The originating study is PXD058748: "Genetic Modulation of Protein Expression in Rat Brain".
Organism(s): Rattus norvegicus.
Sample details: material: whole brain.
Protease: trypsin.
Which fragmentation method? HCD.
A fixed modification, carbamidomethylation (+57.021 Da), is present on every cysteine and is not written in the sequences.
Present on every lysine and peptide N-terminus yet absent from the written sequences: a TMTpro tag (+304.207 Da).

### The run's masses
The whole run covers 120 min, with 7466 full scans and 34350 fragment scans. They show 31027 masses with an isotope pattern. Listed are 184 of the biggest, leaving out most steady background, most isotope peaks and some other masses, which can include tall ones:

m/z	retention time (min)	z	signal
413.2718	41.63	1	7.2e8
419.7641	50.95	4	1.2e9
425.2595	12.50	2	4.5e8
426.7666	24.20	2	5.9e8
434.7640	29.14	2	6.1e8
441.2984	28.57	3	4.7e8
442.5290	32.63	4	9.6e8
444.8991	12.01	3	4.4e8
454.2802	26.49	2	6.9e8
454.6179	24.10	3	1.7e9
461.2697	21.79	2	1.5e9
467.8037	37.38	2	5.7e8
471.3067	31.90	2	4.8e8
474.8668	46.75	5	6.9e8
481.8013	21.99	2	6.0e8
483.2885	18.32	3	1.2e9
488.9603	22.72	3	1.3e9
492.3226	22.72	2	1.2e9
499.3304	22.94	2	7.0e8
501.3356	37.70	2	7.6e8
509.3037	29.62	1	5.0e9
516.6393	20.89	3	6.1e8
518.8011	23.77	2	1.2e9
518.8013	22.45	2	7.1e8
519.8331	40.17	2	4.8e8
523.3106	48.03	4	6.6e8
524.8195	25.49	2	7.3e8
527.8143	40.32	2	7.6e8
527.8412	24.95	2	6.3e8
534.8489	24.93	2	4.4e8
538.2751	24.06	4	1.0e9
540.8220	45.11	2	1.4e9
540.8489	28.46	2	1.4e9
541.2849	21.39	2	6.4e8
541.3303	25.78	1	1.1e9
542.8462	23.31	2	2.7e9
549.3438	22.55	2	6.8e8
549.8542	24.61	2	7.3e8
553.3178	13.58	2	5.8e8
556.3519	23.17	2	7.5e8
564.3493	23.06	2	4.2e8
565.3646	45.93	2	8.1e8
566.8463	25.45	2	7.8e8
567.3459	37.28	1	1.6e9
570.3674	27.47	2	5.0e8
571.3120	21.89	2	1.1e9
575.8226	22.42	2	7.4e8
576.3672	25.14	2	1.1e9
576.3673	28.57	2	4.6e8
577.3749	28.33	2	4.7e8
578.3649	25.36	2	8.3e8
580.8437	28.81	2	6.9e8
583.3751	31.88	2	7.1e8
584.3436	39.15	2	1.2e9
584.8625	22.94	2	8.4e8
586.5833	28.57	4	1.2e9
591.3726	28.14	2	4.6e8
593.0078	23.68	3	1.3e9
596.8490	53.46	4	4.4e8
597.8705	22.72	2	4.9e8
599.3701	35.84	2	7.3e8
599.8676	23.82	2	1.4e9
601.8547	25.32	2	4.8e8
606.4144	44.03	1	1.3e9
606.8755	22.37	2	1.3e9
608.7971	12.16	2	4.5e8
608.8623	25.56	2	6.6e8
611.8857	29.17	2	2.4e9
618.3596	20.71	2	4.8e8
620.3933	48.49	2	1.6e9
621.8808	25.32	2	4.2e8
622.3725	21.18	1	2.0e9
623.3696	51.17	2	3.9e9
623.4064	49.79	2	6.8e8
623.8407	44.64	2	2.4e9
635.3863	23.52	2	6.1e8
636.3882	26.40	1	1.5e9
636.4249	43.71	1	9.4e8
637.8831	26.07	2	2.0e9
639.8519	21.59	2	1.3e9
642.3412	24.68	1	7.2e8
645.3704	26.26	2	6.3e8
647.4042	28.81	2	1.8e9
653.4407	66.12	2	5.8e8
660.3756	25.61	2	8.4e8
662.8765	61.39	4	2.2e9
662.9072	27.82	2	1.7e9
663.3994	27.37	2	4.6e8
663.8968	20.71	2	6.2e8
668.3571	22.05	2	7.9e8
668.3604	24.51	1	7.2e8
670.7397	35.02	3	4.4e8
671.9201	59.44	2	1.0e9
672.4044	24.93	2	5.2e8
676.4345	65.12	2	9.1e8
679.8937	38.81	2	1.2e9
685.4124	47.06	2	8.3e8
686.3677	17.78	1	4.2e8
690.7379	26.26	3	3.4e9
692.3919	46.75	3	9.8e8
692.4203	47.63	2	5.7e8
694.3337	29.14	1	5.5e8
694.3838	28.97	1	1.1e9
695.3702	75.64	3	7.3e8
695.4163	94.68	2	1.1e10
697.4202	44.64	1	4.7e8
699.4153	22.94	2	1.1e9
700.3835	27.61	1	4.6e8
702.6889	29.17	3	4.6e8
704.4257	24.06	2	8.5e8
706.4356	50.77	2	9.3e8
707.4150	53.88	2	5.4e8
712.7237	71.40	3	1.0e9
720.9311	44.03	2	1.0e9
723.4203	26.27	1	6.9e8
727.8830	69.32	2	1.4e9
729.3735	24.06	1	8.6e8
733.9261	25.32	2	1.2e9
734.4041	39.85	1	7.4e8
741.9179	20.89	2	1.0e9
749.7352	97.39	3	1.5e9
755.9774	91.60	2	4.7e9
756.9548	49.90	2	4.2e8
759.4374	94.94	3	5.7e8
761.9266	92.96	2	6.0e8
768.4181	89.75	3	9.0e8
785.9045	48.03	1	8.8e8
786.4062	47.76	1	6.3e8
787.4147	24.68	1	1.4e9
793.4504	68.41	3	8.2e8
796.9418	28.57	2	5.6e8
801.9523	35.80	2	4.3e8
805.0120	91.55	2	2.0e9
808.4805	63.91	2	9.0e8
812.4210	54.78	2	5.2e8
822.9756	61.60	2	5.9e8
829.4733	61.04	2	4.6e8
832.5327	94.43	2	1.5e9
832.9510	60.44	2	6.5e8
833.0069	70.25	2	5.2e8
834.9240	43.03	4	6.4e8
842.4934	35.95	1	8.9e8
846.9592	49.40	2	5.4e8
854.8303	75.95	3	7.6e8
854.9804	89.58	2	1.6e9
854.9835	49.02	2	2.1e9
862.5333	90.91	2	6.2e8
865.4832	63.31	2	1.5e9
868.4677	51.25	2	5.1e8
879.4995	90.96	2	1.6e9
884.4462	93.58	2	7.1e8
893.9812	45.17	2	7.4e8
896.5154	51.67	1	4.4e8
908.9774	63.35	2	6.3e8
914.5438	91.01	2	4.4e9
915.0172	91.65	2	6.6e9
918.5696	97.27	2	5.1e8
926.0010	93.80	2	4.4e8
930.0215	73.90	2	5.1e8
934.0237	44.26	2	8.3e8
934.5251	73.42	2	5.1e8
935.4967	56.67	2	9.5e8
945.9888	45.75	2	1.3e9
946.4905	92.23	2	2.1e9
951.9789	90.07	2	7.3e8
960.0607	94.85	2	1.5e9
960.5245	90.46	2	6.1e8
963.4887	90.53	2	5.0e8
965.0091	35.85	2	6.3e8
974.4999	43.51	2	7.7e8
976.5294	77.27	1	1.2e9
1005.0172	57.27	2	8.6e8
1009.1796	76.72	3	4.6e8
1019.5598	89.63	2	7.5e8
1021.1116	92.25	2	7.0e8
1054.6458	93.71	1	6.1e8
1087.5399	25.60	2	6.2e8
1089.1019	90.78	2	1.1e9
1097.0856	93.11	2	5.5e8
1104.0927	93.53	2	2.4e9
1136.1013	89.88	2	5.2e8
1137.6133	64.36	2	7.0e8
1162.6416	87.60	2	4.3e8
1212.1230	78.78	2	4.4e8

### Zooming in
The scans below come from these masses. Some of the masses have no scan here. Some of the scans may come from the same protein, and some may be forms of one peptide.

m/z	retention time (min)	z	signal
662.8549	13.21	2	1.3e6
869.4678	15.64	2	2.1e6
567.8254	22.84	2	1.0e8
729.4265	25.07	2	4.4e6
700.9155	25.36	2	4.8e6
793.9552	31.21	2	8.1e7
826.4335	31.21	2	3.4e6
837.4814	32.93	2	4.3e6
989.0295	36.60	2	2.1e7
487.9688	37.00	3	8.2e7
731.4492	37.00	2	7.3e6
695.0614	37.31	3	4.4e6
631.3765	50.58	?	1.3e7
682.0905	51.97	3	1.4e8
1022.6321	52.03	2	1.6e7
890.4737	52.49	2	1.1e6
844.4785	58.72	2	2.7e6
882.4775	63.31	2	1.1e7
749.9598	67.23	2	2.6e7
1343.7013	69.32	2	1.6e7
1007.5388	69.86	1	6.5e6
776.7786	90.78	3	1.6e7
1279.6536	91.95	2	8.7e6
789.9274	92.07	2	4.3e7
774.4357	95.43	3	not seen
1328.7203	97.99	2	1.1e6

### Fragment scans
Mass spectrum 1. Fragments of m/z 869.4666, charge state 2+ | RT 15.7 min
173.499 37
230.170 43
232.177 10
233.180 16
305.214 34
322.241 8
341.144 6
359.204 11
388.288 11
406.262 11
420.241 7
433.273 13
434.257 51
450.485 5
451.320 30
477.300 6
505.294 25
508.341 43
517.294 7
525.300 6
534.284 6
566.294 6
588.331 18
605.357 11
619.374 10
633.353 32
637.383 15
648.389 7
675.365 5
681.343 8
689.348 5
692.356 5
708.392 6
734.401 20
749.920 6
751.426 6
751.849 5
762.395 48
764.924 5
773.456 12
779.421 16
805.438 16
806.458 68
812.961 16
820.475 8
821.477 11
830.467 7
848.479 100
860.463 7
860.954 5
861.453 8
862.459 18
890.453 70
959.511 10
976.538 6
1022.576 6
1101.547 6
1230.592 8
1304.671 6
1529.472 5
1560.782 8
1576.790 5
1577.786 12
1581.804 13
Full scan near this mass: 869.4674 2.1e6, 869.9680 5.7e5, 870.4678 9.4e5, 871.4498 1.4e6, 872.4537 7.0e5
Annotation:
y1	451.320
y2	508.341
y3	637.383
y4	751.426
y5	848.479
y6	976.538
y9	1304.671
b1	434.257
b2	505.294
b3	633.353
b4	762.395
b5	890.453
b7	1101.547
b8	1230.592
y3-H2O	619.374
y4-NH3	734.401
y5-H2O	830.467
y6-NH3	959.511
a1	406.262
a2	477.300
a3	605.357
a5	862.459
precursor-H2O++	860.463
precursor-NH3++	860.954
int PNE	341.144
whole tag	305.214
precursor-NH3++ iso1	861.453
Proposed sequence: EAQEQPNEGK - 99%

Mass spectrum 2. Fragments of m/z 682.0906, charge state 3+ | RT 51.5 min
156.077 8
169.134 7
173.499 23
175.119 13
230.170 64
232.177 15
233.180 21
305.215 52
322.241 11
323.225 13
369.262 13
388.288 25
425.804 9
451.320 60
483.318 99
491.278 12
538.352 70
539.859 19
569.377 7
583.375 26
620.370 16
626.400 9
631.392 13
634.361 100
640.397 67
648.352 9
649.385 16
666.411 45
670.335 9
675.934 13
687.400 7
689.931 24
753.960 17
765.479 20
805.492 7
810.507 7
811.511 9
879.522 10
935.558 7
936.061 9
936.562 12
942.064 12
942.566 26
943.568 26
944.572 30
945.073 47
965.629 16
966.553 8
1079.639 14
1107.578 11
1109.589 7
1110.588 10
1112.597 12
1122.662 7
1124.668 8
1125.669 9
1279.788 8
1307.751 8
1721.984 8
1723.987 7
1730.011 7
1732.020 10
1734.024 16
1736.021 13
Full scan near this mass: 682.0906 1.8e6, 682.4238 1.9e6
Annotation:
y1	451.320
y2	538.352
y3	666.411
y4	765.479
y5	879.522
y6	966.553
y7	1079.639
y9	1307.751
b1++	369.262
b2++	425.804
b3	965.629
b3++	483.318
b4++	539.859
b5++	583.375
b6	1279.788
b6++	640.397
b7++	689.931
b8++	753.960
y3-NH3	649.385
b6-H2O++	631.392
whole tag	305.215
Proposed sequence: KLDLSNVQSK - 99%

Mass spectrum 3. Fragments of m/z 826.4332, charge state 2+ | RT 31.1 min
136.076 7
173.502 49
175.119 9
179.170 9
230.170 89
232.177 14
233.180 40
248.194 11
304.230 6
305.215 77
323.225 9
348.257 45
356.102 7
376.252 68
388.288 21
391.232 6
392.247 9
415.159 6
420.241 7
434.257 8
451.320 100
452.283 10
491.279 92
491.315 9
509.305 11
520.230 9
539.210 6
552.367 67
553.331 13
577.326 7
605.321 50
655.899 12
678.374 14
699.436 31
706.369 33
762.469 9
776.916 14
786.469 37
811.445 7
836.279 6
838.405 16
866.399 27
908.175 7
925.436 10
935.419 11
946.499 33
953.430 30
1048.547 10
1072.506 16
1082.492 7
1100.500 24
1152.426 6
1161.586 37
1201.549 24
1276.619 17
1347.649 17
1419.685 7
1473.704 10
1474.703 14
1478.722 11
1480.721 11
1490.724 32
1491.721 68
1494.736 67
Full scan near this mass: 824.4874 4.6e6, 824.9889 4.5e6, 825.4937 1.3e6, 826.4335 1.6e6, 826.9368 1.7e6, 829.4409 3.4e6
Annotation:
y1	451.320
y2	552.367
y3	699.436
y4	786.469
y5	946.499
y7	1161.586
y8	1276.619
b1	376.252
b2	491.279
b3	605.321
b4	706.369
b5	866.399
b6	953.430
b7	1100.500
b8	1201.549
b6-H2O	935.419
b7-H2O	1082.492
a1	348.257
a3	577.326
a4	678.374
a5	838.405
a6	925.436
a7	1072.506
whole tag	305.215
Proposed sequence: ADNTCSFTK - 99%

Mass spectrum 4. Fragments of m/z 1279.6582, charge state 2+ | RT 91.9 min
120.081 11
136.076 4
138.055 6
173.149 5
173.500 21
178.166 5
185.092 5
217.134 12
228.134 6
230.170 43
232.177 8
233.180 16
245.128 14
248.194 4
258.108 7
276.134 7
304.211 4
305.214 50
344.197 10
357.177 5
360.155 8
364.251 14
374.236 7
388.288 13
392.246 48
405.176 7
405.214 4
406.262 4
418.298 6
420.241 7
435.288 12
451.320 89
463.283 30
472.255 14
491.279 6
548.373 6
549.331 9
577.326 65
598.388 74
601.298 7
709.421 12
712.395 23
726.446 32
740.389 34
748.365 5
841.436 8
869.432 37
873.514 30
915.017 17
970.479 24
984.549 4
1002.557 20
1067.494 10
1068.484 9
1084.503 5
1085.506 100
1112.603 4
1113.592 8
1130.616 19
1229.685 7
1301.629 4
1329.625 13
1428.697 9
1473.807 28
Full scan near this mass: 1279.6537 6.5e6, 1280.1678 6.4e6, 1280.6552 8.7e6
Annotation:
y1	451.320
y2	598.388
y3	726.446
y4	873.514
y5	1002.557
y6	1130.616
y7	1229.685
y9	1473.807
b1	392.246
b2	463.283
b3	577.326
b4	740.389
b5	869.432
b6	970.479
b7	1085.506
b9	1329.625
b10	1428.697
y3-NH3	709.421
y5-H2O	984.549
y6-H2O	1112.603
y6-NH3	1113.592
b7-H2O	1067.494
b7-NH3	1068.484
a1	364.251
a2	435.288
a3	549.331
a4	712.395
a5	841.436
a9	1301.629
int PF-CO	217.134
int VQ	228.134
int PF	245.128
int QE	258.108
int FQ	276.134
int PFV	344.197
int VQE	357.177
int DPF	360.155
int QEF	405.176
int PFVQ	472.255
int PFVQE	601.298
int PFVQEF	748.365
imm(F)	120.081
imm(Y)	136.076
whole tag	305.214
Proposed sequence: SANYETDPFVQEFQFK - 99%

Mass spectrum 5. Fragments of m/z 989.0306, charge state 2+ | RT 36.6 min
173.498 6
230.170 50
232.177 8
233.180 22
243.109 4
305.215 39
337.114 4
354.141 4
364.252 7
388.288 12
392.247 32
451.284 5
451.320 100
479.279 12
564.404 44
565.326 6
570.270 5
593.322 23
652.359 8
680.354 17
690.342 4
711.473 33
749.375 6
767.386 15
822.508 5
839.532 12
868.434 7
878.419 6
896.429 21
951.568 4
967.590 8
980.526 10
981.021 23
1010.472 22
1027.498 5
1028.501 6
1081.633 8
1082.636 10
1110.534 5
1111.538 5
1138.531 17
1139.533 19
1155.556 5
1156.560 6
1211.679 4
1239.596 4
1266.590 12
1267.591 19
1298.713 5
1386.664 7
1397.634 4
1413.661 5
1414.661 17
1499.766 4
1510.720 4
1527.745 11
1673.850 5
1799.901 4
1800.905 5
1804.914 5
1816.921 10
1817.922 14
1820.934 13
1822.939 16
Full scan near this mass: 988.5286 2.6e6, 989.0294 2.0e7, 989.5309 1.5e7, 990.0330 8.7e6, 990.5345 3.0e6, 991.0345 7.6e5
Annotation:
y1	451.320
y2	564.404
y3	711.473
y4	839.532
y5	967.590
y6	1081.633
b1	392.247
b2	479.279
b3	593.322
b4	680.354
b5	767.386
b6	896.429
b7	1010.472
b8	1138.531
b9	1266.590
b10	1413.661
y4-NH3	822.508
b5-H2O	749.375
b6-H2O	878.419
a1	364.252
a2	451.284
a3	565.326
a4	652.359
a6	868.434
a8	1110.534
precursor-NH3++	980.526
int NQ	243.109
whole tag	305.215
y6 iso1	1082.636
a8 iso1	1111.538
b8 iso1	1139.533
b9 iso1	1267.591
Proposed sequence: SSNSSENQQFLK - 99%

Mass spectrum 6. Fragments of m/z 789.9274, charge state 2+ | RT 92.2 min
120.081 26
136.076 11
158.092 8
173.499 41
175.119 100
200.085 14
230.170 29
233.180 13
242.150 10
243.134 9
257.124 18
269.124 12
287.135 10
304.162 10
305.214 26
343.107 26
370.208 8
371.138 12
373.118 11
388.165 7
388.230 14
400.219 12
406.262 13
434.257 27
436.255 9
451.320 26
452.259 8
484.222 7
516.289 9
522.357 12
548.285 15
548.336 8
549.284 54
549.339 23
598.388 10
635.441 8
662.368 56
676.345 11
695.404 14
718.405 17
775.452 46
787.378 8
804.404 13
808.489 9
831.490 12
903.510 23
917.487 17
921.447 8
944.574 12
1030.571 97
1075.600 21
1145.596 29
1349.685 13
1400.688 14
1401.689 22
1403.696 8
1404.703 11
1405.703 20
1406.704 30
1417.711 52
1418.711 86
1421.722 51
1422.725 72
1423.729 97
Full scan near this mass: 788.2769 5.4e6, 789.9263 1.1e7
Annotation:
y1	175.119
y2	304.162
y4	548.285
y5	676.345
y6	804.404
y7	917.487
y8	1030.571
y9	1145.596
b1	434.257
b2	549.284
b3	662.368
b4	775.452
b5	903.510
y1-NH3	158.092
y2-NH3	287.135
y3-NH3	400.219
y6-NH3	787.378
a1	406.262
int LQQ	370.208
int QQM	388.165
whole tag	305.214
Proposed sequence: EDLLQQMLER - 99%

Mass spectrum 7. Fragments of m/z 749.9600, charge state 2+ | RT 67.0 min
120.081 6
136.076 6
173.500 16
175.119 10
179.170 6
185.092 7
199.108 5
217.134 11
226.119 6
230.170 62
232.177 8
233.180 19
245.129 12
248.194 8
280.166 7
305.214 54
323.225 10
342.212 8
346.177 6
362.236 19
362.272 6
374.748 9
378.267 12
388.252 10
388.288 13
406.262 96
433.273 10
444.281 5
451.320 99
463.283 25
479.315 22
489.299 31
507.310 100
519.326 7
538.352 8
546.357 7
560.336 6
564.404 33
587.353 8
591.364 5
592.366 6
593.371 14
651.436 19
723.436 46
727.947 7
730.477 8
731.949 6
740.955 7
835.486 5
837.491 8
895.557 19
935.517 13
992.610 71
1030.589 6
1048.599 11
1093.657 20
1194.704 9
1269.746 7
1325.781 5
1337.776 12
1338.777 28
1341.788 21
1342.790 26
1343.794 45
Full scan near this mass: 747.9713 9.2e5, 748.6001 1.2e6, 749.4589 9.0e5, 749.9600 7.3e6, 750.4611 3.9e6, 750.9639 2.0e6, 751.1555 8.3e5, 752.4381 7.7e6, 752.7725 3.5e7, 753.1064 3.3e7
Annotation:
y1	451.320
y2	564.404
y3	651.436
y4++	374.748
y5	895.557
y6	992.610
y7	1093.657
b1	406.262
b2	507.310
b6	935.517
b7	1048.599
y4-H2O	730.477
b2-H2O	489.299
b7-H2O	1030.589
a1	378.267
a2	479.315
precursor-H2O++	740.955
int PS	185.092
int TP	199.108
int PF-CO	217.134
int PF	245.129
int TPF	346.177
imm(F)	120.081
whole tag	305.214
Proposed sequence: TTPFPSLK - 99%

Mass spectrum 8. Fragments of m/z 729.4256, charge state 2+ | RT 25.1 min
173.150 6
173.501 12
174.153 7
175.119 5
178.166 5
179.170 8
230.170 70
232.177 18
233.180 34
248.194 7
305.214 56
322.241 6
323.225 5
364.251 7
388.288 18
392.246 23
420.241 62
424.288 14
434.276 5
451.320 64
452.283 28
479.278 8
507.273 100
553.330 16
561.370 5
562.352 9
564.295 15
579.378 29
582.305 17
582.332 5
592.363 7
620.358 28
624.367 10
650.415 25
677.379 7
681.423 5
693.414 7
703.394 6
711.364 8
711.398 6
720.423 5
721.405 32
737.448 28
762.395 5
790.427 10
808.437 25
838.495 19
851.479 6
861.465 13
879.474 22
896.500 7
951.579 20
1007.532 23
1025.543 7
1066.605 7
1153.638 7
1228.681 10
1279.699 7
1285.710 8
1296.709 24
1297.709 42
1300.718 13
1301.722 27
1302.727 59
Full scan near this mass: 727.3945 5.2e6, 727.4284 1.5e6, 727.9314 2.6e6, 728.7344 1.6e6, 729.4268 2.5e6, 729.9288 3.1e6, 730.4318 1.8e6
Annotation:
y1	451.320
y2	579.378
y3	650.415
y4	737.448
y7	1066.605
b1	392.246
b2	479.278
b3	592.363
b4	721.405
b5	808.437
b6	879.474
b7	1007.532
y2-H2O	561.370
y2-NH3	562.352
b4-H2O	703.394
b5-H2O	790.427
b6-H2O	861.465
a1	364.251
a4	693.414
a6	851.479
precursor-H2O++	720.423
whole tag	305.214
Proposed sequence: SSLESAQK - 99%

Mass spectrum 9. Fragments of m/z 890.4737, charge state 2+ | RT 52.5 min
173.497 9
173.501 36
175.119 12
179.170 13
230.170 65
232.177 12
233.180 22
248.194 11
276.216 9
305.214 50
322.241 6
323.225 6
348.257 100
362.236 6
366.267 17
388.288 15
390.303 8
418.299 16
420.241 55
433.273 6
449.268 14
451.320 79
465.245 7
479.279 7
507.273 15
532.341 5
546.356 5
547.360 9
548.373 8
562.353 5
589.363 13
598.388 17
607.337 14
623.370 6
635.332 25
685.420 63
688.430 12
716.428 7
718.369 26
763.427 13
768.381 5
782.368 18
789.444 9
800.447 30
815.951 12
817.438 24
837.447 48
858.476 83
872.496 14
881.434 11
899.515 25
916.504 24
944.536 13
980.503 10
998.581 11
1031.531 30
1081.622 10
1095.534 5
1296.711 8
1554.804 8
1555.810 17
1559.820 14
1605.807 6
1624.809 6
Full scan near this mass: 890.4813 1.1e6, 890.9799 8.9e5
Annotation:
y1	451.320
y2	598.388
y3	685.420
y4	800.447
y5	899.515
y6	998.581
b1	420.241
b2	507.273
b3	635.332
b4	782.368
b5	881.434
b6	980.503
b7	1095.534
y7-CH4SO	1081.622
y9-CH4SO	1296.711
b4-CH4SO	718.369
b5-CH4SO	817.438
b6-CH4SO	916.504
b7-CH4SO	1031.531
a2	479.279
a3	607.337
precursor-CH4SO++	858.476
whole tag	305.214
Proposed sequence: DSQM[Oxidation]VVDSFK - 99%

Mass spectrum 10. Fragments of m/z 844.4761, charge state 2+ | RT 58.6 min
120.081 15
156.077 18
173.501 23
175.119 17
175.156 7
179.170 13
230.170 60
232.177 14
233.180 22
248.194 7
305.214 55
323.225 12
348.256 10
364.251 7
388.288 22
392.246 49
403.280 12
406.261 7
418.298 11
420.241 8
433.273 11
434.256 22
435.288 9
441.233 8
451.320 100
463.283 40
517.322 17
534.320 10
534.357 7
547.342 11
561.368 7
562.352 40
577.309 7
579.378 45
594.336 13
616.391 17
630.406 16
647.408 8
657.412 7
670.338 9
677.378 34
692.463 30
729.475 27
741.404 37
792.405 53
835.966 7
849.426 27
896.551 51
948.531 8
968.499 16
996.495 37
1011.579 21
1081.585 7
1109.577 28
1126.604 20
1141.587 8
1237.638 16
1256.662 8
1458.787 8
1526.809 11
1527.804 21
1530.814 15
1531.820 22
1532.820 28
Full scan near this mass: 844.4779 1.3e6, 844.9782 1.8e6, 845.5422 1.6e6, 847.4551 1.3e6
Annotation:
y1	451.320
y2	579.378
y3	692.463
y5	896.551
y6	1011.579
y7	1126.604
b1	392.246
b2	463.283
b3	562.352
b4	677.378
b5	792.405
b6	849.426
b7	996.495
b8	1109.577
b9	1237.638
y2-H2O	561.368
a1	364.251
a2	435.288
a3	534.357
a7	968.499
a8	1081.585
precursor-NH3++	835.966
imm(F)	120.081
whole tag	305.214
Proposed sequence: SAVDDGFLQK - 99%

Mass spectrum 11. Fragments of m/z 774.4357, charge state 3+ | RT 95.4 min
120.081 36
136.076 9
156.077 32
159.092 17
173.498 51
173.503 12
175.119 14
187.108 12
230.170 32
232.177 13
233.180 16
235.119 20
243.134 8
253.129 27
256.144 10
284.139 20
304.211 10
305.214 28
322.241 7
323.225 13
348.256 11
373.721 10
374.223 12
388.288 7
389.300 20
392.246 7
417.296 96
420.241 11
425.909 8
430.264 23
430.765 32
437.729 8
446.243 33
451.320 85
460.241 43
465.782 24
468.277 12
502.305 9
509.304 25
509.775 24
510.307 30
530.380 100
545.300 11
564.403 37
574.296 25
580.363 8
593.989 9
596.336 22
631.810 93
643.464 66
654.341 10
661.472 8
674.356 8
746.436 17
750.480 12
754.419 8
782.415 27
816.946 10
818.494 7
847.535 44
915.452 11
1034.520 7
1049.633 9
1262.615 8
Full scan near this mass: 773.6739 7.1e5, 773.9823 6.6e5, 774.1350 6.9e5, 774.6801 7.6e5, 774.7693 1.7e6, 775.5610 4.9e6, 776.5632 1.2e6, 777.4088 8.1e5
Annotation:
y1	451.320
y2	564.403
y3	750.480
y4	847.535
b1	468.277
b2	596.336
b3	782.415
b4++	460.241
b5++	509.775
b6++	574.296
b7	1262.615
b7++	631.810
a3	754.419
imm(Y)	136.076
imm(W)	159.092
whole tag	305.214
Proposed sequence: YQWHVEDLVPWIK - 99%

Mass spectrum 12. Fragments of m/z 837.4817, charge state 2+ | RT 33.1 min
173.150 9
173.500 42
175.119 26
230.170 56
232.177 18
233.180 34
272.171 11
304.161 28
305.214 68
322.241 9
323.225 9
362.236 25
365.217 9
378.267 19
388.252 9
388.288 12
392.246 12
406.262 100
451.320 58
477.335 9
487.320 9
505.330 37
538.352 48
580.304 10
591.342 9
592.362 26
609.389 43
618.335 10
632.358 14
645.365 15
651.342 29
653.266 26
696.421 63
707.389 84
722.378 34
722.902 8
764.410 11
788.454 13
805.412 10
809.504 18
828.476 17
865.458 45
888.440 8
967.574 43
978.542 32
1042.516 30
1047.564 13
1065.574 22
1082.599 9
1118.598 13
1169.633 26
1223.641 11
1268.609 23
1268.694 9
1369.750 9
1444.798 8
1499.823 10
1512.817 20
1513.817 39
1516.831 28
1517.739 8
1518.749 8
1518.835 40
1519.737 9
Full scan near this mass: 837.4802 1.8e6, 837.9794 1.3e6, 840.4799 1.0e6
Annotation:
y1	451.320
y2	538.352
y3	609.389
y4	696.421
y5	809.504
y7	967.574
y8	1082.599
y9	1169.633
y10	1268.694
b1	406.262
b2	505.330
b3	592.362
b4	707.389
b5	764.410
b6	865.458
b7	978.542
b8	1065.574
b10	1223.641
b2-H2O	487.320
b8-H2O	1047.564
b9-H2O	1118.598
a1	378.267
a2	477.335
precursor-H2O++	828.476
whole tag	305.214
Proposed sequence: TVSDGTISASK - 99%

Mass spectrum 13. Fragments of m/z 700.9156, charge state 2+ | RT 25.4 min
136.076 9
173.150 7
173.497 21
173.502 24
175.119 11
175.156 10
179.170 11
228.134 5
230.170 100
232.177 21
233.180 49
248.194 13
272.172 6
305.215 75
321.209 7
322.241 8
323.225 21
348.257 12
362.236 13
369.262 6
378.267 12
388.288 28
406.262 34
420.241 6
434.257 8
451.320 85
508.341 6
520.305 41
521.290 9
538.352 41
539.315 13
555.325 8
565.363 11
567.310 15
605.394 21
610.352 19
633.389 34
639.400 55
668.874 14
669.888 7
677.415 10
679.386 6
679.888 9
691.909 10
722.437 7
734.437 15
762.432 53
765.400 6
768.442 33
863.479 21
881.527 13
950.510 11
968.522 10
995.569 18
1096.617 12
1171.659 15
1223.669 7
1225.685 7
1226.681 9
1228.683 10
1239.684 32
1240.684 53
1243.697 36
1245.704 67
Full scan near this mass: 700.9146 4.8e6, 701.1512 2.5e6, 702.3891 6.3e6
Annotation:
y1	451.320
y2	538.352
y3	639.400
y4	768.442
y5	881.527
y6	995.569
b1	406.262
b2	520.305
b3	633.389
b4	762.432
b5	863.479
b6	950.510
a1	378.267
a3	605.394
a4	734.437
precursor-H2O++	691.909
whole tag	305.215
Proposed sequence: TNLETSK - 99%

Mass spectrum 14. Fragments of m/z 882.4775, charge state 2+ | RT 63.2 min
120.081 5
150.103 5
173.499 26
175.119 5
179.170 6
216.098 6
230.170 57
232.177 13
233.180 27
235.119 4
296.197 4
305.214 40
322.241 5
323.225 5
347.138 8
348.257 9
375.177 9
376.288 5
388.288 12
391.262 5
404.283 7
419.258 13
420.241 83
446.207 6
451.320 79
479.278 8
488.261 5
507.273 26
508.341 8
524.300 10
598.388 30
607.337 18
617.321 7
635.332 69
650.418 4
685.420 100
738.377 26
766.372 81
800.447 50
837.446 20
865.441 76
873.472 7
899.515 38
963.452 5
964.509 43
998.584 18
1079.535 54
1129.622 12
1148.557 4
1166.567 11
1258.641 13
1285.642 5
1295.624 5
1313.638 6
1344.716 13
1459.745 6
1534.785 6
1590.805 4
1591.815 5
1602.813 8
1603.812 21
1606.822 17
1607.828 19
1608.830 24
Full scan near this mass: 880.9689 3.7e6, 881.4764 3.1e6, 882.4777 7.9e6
Compared with scan 9, this peptide measures about 15.99 Da lighter. Shared peaks include that scan's b2, b3, y1, y2, y3, y4, y5 and y6. Shifted by that mass: scan 9's b4 to 766.372, b5 to 865.441, b6 to 964.509, b7 to 1079.535.
Annotation:
y1	451.320
y2	598.388
y3	685.420
y4	800.447
y5	899.515
y6	998.584
y7	1129.622
y9	1344.716
b1	420.241
b2	507.273
b3	635.332
b4	766.372
b5	865.441
b6	964.509
b7	1079.535
b8	1166.567
b9	1313.638
b3-H2O	617.321
b8-H2O	1148.557
b9-H2O	1295.624
a2	479.278
a3	607.337
a4	738.377
a5	837.446
a9	1285.642
precursor-H2O++	873.472
int SQ	216.098
int SQM	347.138
int SQMV	446.207
imm(F)	120.081
whole tag	305.214
Proposed sequence: DSQMVVDSFK - 99%

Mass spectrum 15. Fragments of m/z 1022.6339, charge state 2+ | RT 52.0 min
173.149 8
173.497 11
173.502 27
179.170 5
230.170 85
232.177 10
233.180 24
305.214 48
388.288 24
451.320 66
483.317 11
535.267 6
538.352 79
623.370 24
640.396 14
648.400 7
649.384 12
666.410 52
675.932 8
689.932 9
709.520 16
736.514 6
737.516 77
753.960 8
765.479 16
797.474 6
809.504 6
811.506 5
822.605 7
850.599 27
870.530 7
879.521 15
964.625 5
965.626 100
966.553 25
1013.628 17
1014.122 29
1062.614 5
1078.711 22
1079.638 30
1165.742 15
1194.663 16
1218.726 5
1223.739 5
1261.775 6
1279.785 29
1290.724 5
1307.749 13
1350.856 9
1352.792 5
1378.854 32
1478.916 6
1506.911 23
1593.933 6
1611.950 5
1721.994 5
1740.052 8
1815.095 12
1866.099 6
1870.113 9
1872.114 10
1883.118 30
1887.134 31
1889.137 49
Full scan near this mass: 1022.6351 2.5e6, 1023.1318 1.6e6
Same neutral mass as scan 2, in a different charge state and at about the same time. Recurring here: that scan's y1, y2, y3, y4, y5, y6, y7 and y9.
Annotation:
y1	451.320
y2	538.352
y3	666.410
y4	765.479
y5	879.521
y6	966.553
y7	1079.638
y8	1194.663
y9	1307.749
b1	737.516
b2	850.599
b3	965.626
b4	1078.711
b5	1165.742
b6	1279.785
b6++	640.396
b7	1378.854
b7++	689.932
b8	1506.911
b8++	753.960
b9	1593.933
b9++	797.474
y3-H2O	648.400
y3-NH3	649.384
y7-NH3	1062.614
y9-NH3	1290.724
b6-H2O	1261.775
a1	709.520
a2	822.605
a7	1350.856
a8	1478.916
precursor-H2O++	1013.628
precursor-NH3++	1014.122
whole tag	305.214
Proposed sequence: KLDLSNVQSK - 99%

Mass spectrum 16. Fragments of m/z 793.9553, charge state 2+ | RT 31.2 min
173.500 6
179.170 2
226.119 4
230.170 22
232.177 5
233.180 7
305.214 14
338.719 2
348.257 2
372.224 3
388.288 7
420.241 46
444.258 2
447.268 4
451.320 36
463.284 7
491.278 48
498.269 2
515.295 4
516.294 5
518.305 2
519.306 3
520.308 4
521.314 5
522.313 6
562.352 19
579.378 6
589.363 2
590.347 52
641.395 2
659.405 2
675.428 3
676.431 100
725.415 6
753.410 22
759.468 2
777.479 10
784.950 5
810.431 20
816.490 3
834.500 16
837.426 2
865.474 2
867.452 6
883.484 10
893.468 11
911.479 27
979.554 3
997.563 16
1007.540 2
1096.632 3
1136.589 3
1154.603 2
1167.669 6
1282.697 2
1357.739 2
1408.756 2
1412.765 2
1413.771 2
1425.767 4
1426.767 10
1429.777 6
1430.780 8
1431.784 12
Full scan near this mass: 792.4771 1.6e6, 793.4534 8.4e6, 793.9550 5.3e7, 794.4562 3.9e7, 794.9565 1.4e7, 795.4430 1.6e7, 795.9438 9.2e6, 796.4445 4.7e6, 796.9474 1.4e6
Annotation:
y1	451.320
y2	579.378
y3	676.431
y4	777.479
y5	834.500
y6	997.563
y7	1096.632
y8	1167.669
b1	420.241
b2	491.278
b3	590.347
b4	753.410
b5	810.431
b6	911.479
b8	1136.589
y3-NH3	659.405
y4-H2O	759.468
y5-H2O	816.490
y6-H2O	979.554
b6-H2O	893.468
a2	463.284
a3	562.352
a4	725.415
a6	883.484
precursor-H2O++	784.950
int PQ	226.119
whole tag	305.214
Proposed sequence: DAVYGTPQK - 99%

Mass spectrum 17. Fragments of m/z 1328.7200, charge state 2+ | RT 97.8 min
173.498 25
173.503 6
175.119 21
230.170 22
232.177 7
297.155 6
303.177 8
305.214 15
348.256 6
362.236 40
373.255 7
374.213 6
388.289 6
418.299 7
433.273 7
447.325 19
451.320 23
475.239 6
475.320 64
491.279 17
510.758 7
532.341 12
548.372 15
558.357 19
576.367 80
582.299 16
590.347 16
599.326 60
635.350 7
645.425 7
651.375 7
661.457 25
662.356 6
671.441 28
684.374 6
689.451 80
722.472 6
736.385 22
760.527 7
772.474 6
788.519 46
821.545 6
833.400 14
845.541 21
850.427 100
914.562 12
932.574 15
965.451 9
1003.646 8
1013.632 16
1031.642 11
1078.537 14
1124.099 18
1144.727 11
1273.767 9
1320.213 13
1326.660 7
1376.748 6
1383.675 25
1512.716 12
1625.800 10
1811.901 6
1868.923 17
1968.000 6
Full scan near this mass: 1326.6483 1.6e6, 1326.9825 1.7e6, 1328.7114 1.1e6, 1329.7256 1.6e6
Annotation:
y1	175.119
y2	303.177
y3	374.213
y5	599.326
y6	736.385
y7	850.427
y8	965.451
y9	1078.537
y11	1326.660
y12	1383.675
y13	1512.716
y14	1625.800
y16	1811.901
y17	1868.923
y18	1968.000
b1	362.236
b2	475.320
b3	576.367
b4	689.451
b5	788.519
b6	845.541
b7	932.574
b8	1031.642
b9	1144.727
b10	1273.767
y5-NH3	582.299
y7-NH3	833.400
b3-H2O	558.357
b4-H2O	671.441
b7-H2O	914.562
b8-H2O	1013.632
a2	447.325
a3	548.372
a4	661.457
a5	760.527
a8	1003.646
precursor-NH3++	1320.213
int PQA	297.155
whole tag	305.214
Proposed sequence: GLTIVGSVLEGTFLDNHPQAQR - 99%

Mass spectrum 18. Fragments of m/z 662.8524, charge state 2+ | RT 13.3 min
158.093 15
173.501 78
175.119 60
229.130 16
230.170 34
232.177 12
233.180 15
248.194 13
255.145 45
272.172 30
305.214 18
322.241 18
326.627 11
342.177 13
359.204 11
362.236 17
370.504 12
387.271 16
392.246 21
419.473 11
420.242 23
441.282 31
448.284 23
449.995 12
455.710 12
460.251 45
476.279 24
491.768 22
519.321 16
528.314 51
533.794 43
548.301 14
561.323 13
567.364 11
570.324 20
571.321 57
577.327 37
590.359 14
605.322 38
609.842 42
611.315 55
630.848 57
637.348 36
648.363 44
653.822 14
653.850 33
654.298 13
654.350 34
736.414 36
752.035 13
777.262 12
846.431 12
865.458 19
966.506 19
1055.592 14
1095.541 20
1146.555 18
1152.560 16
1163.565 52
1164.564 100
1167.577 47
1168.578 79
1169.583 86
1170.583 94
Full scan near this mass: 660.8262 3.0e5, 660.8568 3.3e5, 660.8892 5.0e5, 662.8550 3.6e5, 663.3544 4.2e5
Annotation:
y1	175.119
y2	272.172
y3	359.204
y4	460.251
y8	846.431
b1	392.246
b4	637.348
b5	736.414
b6	865.458
b7	966.506
y1-NH3	158.093
y2-NH3	255.145
y3-NH3	342.177
b3-H2O	548.301
precursor-H2O++	653.850
whole tag	305.214
precursor-H2O++ iso1	654.350
Proposed sequence: SSSAVETSPR - 95%

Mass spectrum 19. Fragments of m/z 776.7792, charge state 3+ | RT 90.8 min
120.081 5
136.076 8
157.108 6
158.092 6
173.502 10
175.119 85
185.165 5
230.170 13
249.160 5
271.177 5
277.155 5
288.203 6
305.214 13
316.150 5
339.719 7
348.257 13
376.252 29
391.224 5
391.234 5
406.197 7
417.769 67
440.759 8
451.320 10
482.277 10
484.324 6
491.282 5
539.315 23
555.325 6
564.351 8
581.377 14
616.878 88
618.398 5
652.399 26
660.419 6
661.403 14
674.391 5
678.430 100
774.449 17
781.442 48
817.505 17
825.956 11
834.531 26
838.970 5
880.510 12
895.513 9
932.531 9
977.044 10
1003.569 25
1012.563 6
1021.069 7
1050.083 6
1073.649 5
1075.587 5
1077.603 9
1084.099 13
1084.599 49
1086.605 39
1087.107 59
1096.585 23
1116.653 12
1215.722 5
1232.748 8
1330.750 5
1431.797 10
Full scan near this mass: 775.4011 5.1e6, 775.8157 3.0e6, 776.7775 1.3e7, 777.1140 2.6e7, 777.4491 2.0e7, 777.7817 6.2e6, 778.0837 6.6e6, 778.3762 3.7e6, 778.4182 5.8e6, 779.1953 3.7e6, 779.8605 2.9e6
Annotation:
y1	175.119
y2	288.203
y4	484.324
y5	581.377
y6	678.430
y6++	339.719
y7	834.531
y7++	417.769
y11	1232.748
y11++	616.878
y12++	674.391
y14++	774.449
y15++	838.970
y16++	895.513
y17++	977.044
b1	376.252
b2	539.315
b3	652.399
b4	781.442
b5	880.510
b7	1096.585
b12++	825.956
b16++	1021.069
b17++	1077.603
y1-H2O	157.108
y1-NH3	158.092
y2-NH3	271.177
y5-NH3	564.351
y6-NH3	661.403
y7-NH3	817.505
y8-NH3	932.531
y9-NH3	1003.569
y10-NH3	1116.653
y11-NH3	1215.722
y12-NH3	1330.750
y13-NH3	1431.797
b16-NH3++	1012.563
a1	348.257
int YL-CO	249.160
int YL	277.155
int VTD	316.150
int PPPV	391.234
int YLE	406.197
imm(Y)	136.076
whole tag	305.214
Proposed sequence: AYLEVTDVIADRPPPVIR - 99%

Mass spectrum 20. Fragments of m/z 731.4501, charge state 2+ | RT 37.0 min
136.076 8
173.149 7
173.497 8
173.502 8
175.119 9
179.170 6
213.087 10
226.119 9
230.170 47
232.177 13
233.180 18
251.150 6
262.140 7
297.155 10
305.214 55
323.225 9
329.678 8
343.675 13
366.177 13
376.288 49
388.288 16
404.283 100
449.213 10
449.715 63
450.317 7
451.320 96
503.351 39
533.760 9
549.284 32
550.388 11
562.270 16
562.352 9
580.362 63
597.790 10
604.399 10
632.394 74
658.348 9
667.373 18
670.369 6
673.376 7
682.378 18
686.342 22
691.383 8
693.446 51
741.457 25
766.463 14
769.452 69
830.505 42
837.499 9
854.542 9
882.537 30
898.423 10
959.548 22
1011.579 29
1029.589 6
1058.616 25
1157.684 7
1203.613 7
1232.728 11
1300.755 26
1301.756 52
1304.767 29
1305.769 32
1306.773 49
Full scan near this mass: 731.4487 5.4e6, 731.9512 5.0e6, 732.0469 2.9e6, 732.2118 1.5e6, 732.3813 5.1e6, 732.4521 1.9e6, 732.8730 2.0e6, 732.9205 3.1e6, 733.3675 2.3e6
Annotation:
y1	451.320
y2	580.362
y3	693.446
y4	830.505
y5	959.548
y6	1058.616
b1	404.283
b2	503.351
b3	632.394
b4	769.452
b5	882.537
b6	1011.579
y2-H2O	562.352
a1	376.288
a3	604.399
a4	741.457
a5	854.542
int HL	251.150
int VEH	366.177
whole tag	305.214
Proposed sequence: VVEHLEK - 99%

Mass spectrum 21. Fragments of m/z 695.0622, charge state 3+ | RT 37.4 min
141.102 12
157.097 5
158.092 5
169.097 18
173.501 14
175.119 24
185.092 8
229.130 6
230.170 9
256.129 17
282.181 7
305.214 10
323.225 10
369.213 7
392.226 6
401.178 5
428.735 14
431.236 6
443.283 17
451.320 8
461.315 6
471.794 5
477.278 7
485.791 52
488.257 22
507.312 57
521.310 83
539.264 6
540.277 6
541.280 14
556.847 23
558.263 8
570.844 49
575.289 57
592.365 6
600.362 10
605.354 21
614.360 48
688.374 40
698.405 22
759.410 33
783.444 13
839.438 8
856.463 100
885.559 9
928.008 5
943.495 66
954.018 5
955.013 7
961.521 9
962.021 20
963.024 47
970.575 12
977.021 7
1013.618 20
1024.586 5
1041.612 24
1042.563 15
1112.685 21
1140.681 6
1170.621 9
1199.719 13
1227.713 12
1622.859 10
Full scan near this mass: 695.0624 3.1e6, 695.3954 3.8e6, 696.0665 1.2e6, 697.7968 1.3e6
Annotation:
y1	175.119
y4	431.236
y5	488.257
y6	575.289
y7	688.374
y8	759.410
y9	856.463
y9++	428.735
y10	943.495
y11	1042.563
y13	1170.621
y19	1622.859
b1	461.315
b8	970.575
b8++	485.791
b9	1041.612
b9++	521.310
b10	1140.681
b10++	570.844
b11	1227.713
b11++	614.360
b13++	698.405
y1-NH3	158.092
y2-NH3	229.130
y6-NH3	558.263
y9-NH3	839.438
b6-NH3	783.444
b6-NH3++	392.226
b8-NH3++	477.278
b9-NH3	1024.586
b11-H2O++	605.354
a9	1013.618
a10	1112.685
a11	1199.719
int PA-CO	141.102
int SP-CO	157.097
int PA	169.097
int SP	185.092
int SPA	256.129
int PAL	282.181
int SPAL	369.213
whole tag	305.214
Proposed sequence: RPAGGGLGAVSPALSGGQAR - 99%

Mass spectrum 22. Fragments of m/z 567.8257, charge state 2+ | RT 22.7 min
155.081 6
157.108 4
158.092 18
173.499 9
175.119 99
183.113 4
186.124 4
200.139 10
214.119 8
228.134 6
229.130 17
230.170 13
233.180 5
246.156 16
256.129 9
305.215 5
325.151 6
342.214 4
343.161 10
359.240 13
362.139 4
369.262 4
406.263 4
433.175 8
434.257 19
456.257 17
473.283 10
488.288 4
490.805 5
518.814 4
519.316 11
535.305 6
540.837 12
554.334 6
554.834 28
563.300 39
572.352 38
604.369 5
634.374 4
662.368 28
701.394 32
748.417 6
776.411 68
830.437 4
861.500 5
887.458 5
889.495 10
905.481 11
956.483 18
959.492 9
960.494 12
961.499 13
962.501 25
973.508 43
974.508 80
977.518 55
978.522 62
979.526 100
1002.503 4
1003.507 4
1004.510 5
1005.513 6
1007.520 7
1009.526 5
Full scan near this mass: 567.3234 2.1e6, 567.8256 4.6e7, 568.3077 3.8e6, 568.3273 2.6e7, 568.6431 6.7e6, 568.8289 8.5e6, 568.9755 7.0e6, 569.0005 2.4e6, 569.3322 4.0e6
Annotation:
y1	175.119
y2	246.156
y3	359.240
y4	473.283
y5	572.352
y6	701.394
b1	434.257
b2	563.300
b3	662.368
b4	776.411
b5	889.495
y1-H2O	157.108
y1-NH3	158.092
y2-NH3	229.130
y3-NH3	342.214
y4-NH3	456.257
a1	406.263
a2	535.305
a3	634.374
a4	748.417
a5	861.500
int EVN-H2O	325.151
int EVN	343.161
whole tag	305.215
Proposed sequence: EEVNIAR - 99%

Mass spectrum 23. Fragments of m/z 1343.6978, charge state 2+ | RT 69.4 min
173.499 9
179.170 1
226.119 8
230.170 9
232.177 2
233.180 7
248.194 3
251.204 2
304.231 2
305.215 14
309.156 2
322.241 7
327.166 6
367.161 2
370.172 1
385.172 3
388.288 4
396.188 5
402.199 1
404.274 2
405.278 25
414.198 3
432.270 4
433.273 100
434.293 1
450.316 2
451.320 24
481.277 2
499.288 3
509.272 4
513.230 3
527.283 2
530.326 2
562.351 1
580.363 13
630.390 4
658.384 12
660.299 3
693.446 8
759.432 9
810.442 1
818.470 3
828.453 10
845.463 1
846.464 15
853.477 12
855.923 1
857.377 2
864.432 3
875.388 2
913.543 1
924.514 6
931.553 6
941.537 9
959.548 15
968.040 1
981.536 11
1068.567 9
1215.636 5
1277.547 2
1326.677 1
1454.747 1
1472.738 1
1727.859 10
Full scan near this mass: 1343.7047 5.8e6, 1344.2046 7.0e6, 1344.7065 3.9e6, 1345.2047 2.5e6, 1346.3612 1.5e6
Annotation:
y1	451.320
y2	580.363
y3	693.446
y4	853.477
y5	924.514
y6	981.536
y7	1068.567
y8	1215.636
y10	1472.738
y13	1727.859
y13++	864.432
b1	433.273
b2	530.326
b3	658.384
b4	759.432
b5	846.464
b6	959.548
y1-NH3	434.293
y2-H2O	562.351
y13-NH3++	855.923
b5-H2O	828.453
b6-H2O	941.537
b10-NH3	1326.677
b11-NH3	1454.747
a1	405.278
a3	630.390
a5	818.470
a6	931.553
int PQ	226.119
int PQT-H2O	309.156
int PQT	327.166
int PGTE	385.172
int PQTS	414.198
int PGTEQ	513.230
int PQTSL	527.283
int PGTEQF	660.299
whole tag	305.215
Proposed sequence: QPQTSLPGTEQFSGACLEK - 99%

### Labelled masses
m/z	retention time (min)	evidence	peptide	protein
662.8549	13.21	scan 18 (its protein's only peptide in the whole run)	SSSAVETSPR	Plekhg3 (rests on one peptide)
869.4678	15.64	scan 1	EAQEQPNEGK	Robo1
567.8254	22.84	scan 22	EEVNIAR	Septin3
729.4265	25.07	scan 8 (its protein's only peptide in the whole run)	SSLESAQK	Kmt2a (rests on one peptide)
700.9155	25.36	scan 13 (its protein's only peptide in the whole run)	TNLETSK	Nsmce3 (rests on one peptide)
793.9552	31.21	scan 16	DAVYGTPQK	Slc44a2
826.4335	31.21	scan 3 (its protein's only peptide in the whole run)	ADNTCSFTK	Ighmbp2 (rests on one peptide)
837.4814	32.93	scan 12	TVSDGTISASK	Fnbp1l
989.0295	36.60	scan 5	SSNSSENQQFLK	Madd
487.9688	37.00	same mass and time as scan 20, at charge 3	VVEHLEK	Dpp3
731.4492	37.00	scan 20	VVEHLEK	Dpp3
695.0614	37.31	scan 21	RPAGGGLGAVSPALSGGQAR	Rab12
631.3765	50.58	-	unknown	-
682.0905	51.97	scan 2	KLDLSNVQSK	Mapt
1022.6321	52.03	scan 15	KLDLSNVQSK	Mapt
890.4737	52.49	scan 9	DSQM[Oxidation]VVDSFK	Fnbp1l
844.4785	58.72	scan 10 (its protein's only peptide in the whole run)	SAVDDGFLQK	Dbh (rests on one peptide)
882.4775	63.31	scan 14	DSQMVVDSFK	Fnbp1l
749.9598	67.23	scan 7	TTPFPSLK	Madd
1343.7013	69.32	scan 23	QPQTSLPGTEQFSGACLEK	Macf1
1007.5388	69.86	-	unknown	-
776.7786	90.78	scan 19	AYLEVTDVIADRPPPVIR	Robo1
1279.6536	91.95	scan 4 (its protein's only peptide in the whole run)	SANYETDPFVQEFQFK	Ago3 (rests on one peptide)
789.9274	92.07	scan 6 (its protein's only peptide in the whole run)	EDLLQQMLER	Clcn6 (rests on one peptide)
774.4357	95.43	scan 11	YQWHVEDLVPWIK	Macf1
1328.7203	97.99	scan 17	GLTIVGSVLEGTFLDNHPQAQR	Slc12a5

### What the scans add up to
- Scans 1 and 19: 2 peptides of Roundabout guidance receptor 1 (Robo1, A0A0G2JW21). These scans cover residues 456-473 and 1558-1567 of its 1661 residues.
- Scans 5 and 7: 2 peptides of MAP kinase-activating death domain protein (Madd, O08873). These scans cover residues 876-883 and 914-925 of its 1602 residues.
- Scans 9, 12 and 14: 2 peptides of Formin-binding protein 1-like (Fnbp1l, Q2HWF0). These scans cover residues 263-272 and 293-303 of its 605 residues.
- Scans 11 and 23: 2 peptides of Microtubule-actin cross-linking factor 1 (Macf1, D3ZHV2). These scans cover residues 1701-1719 and 2846-2858 of its 5430 residues.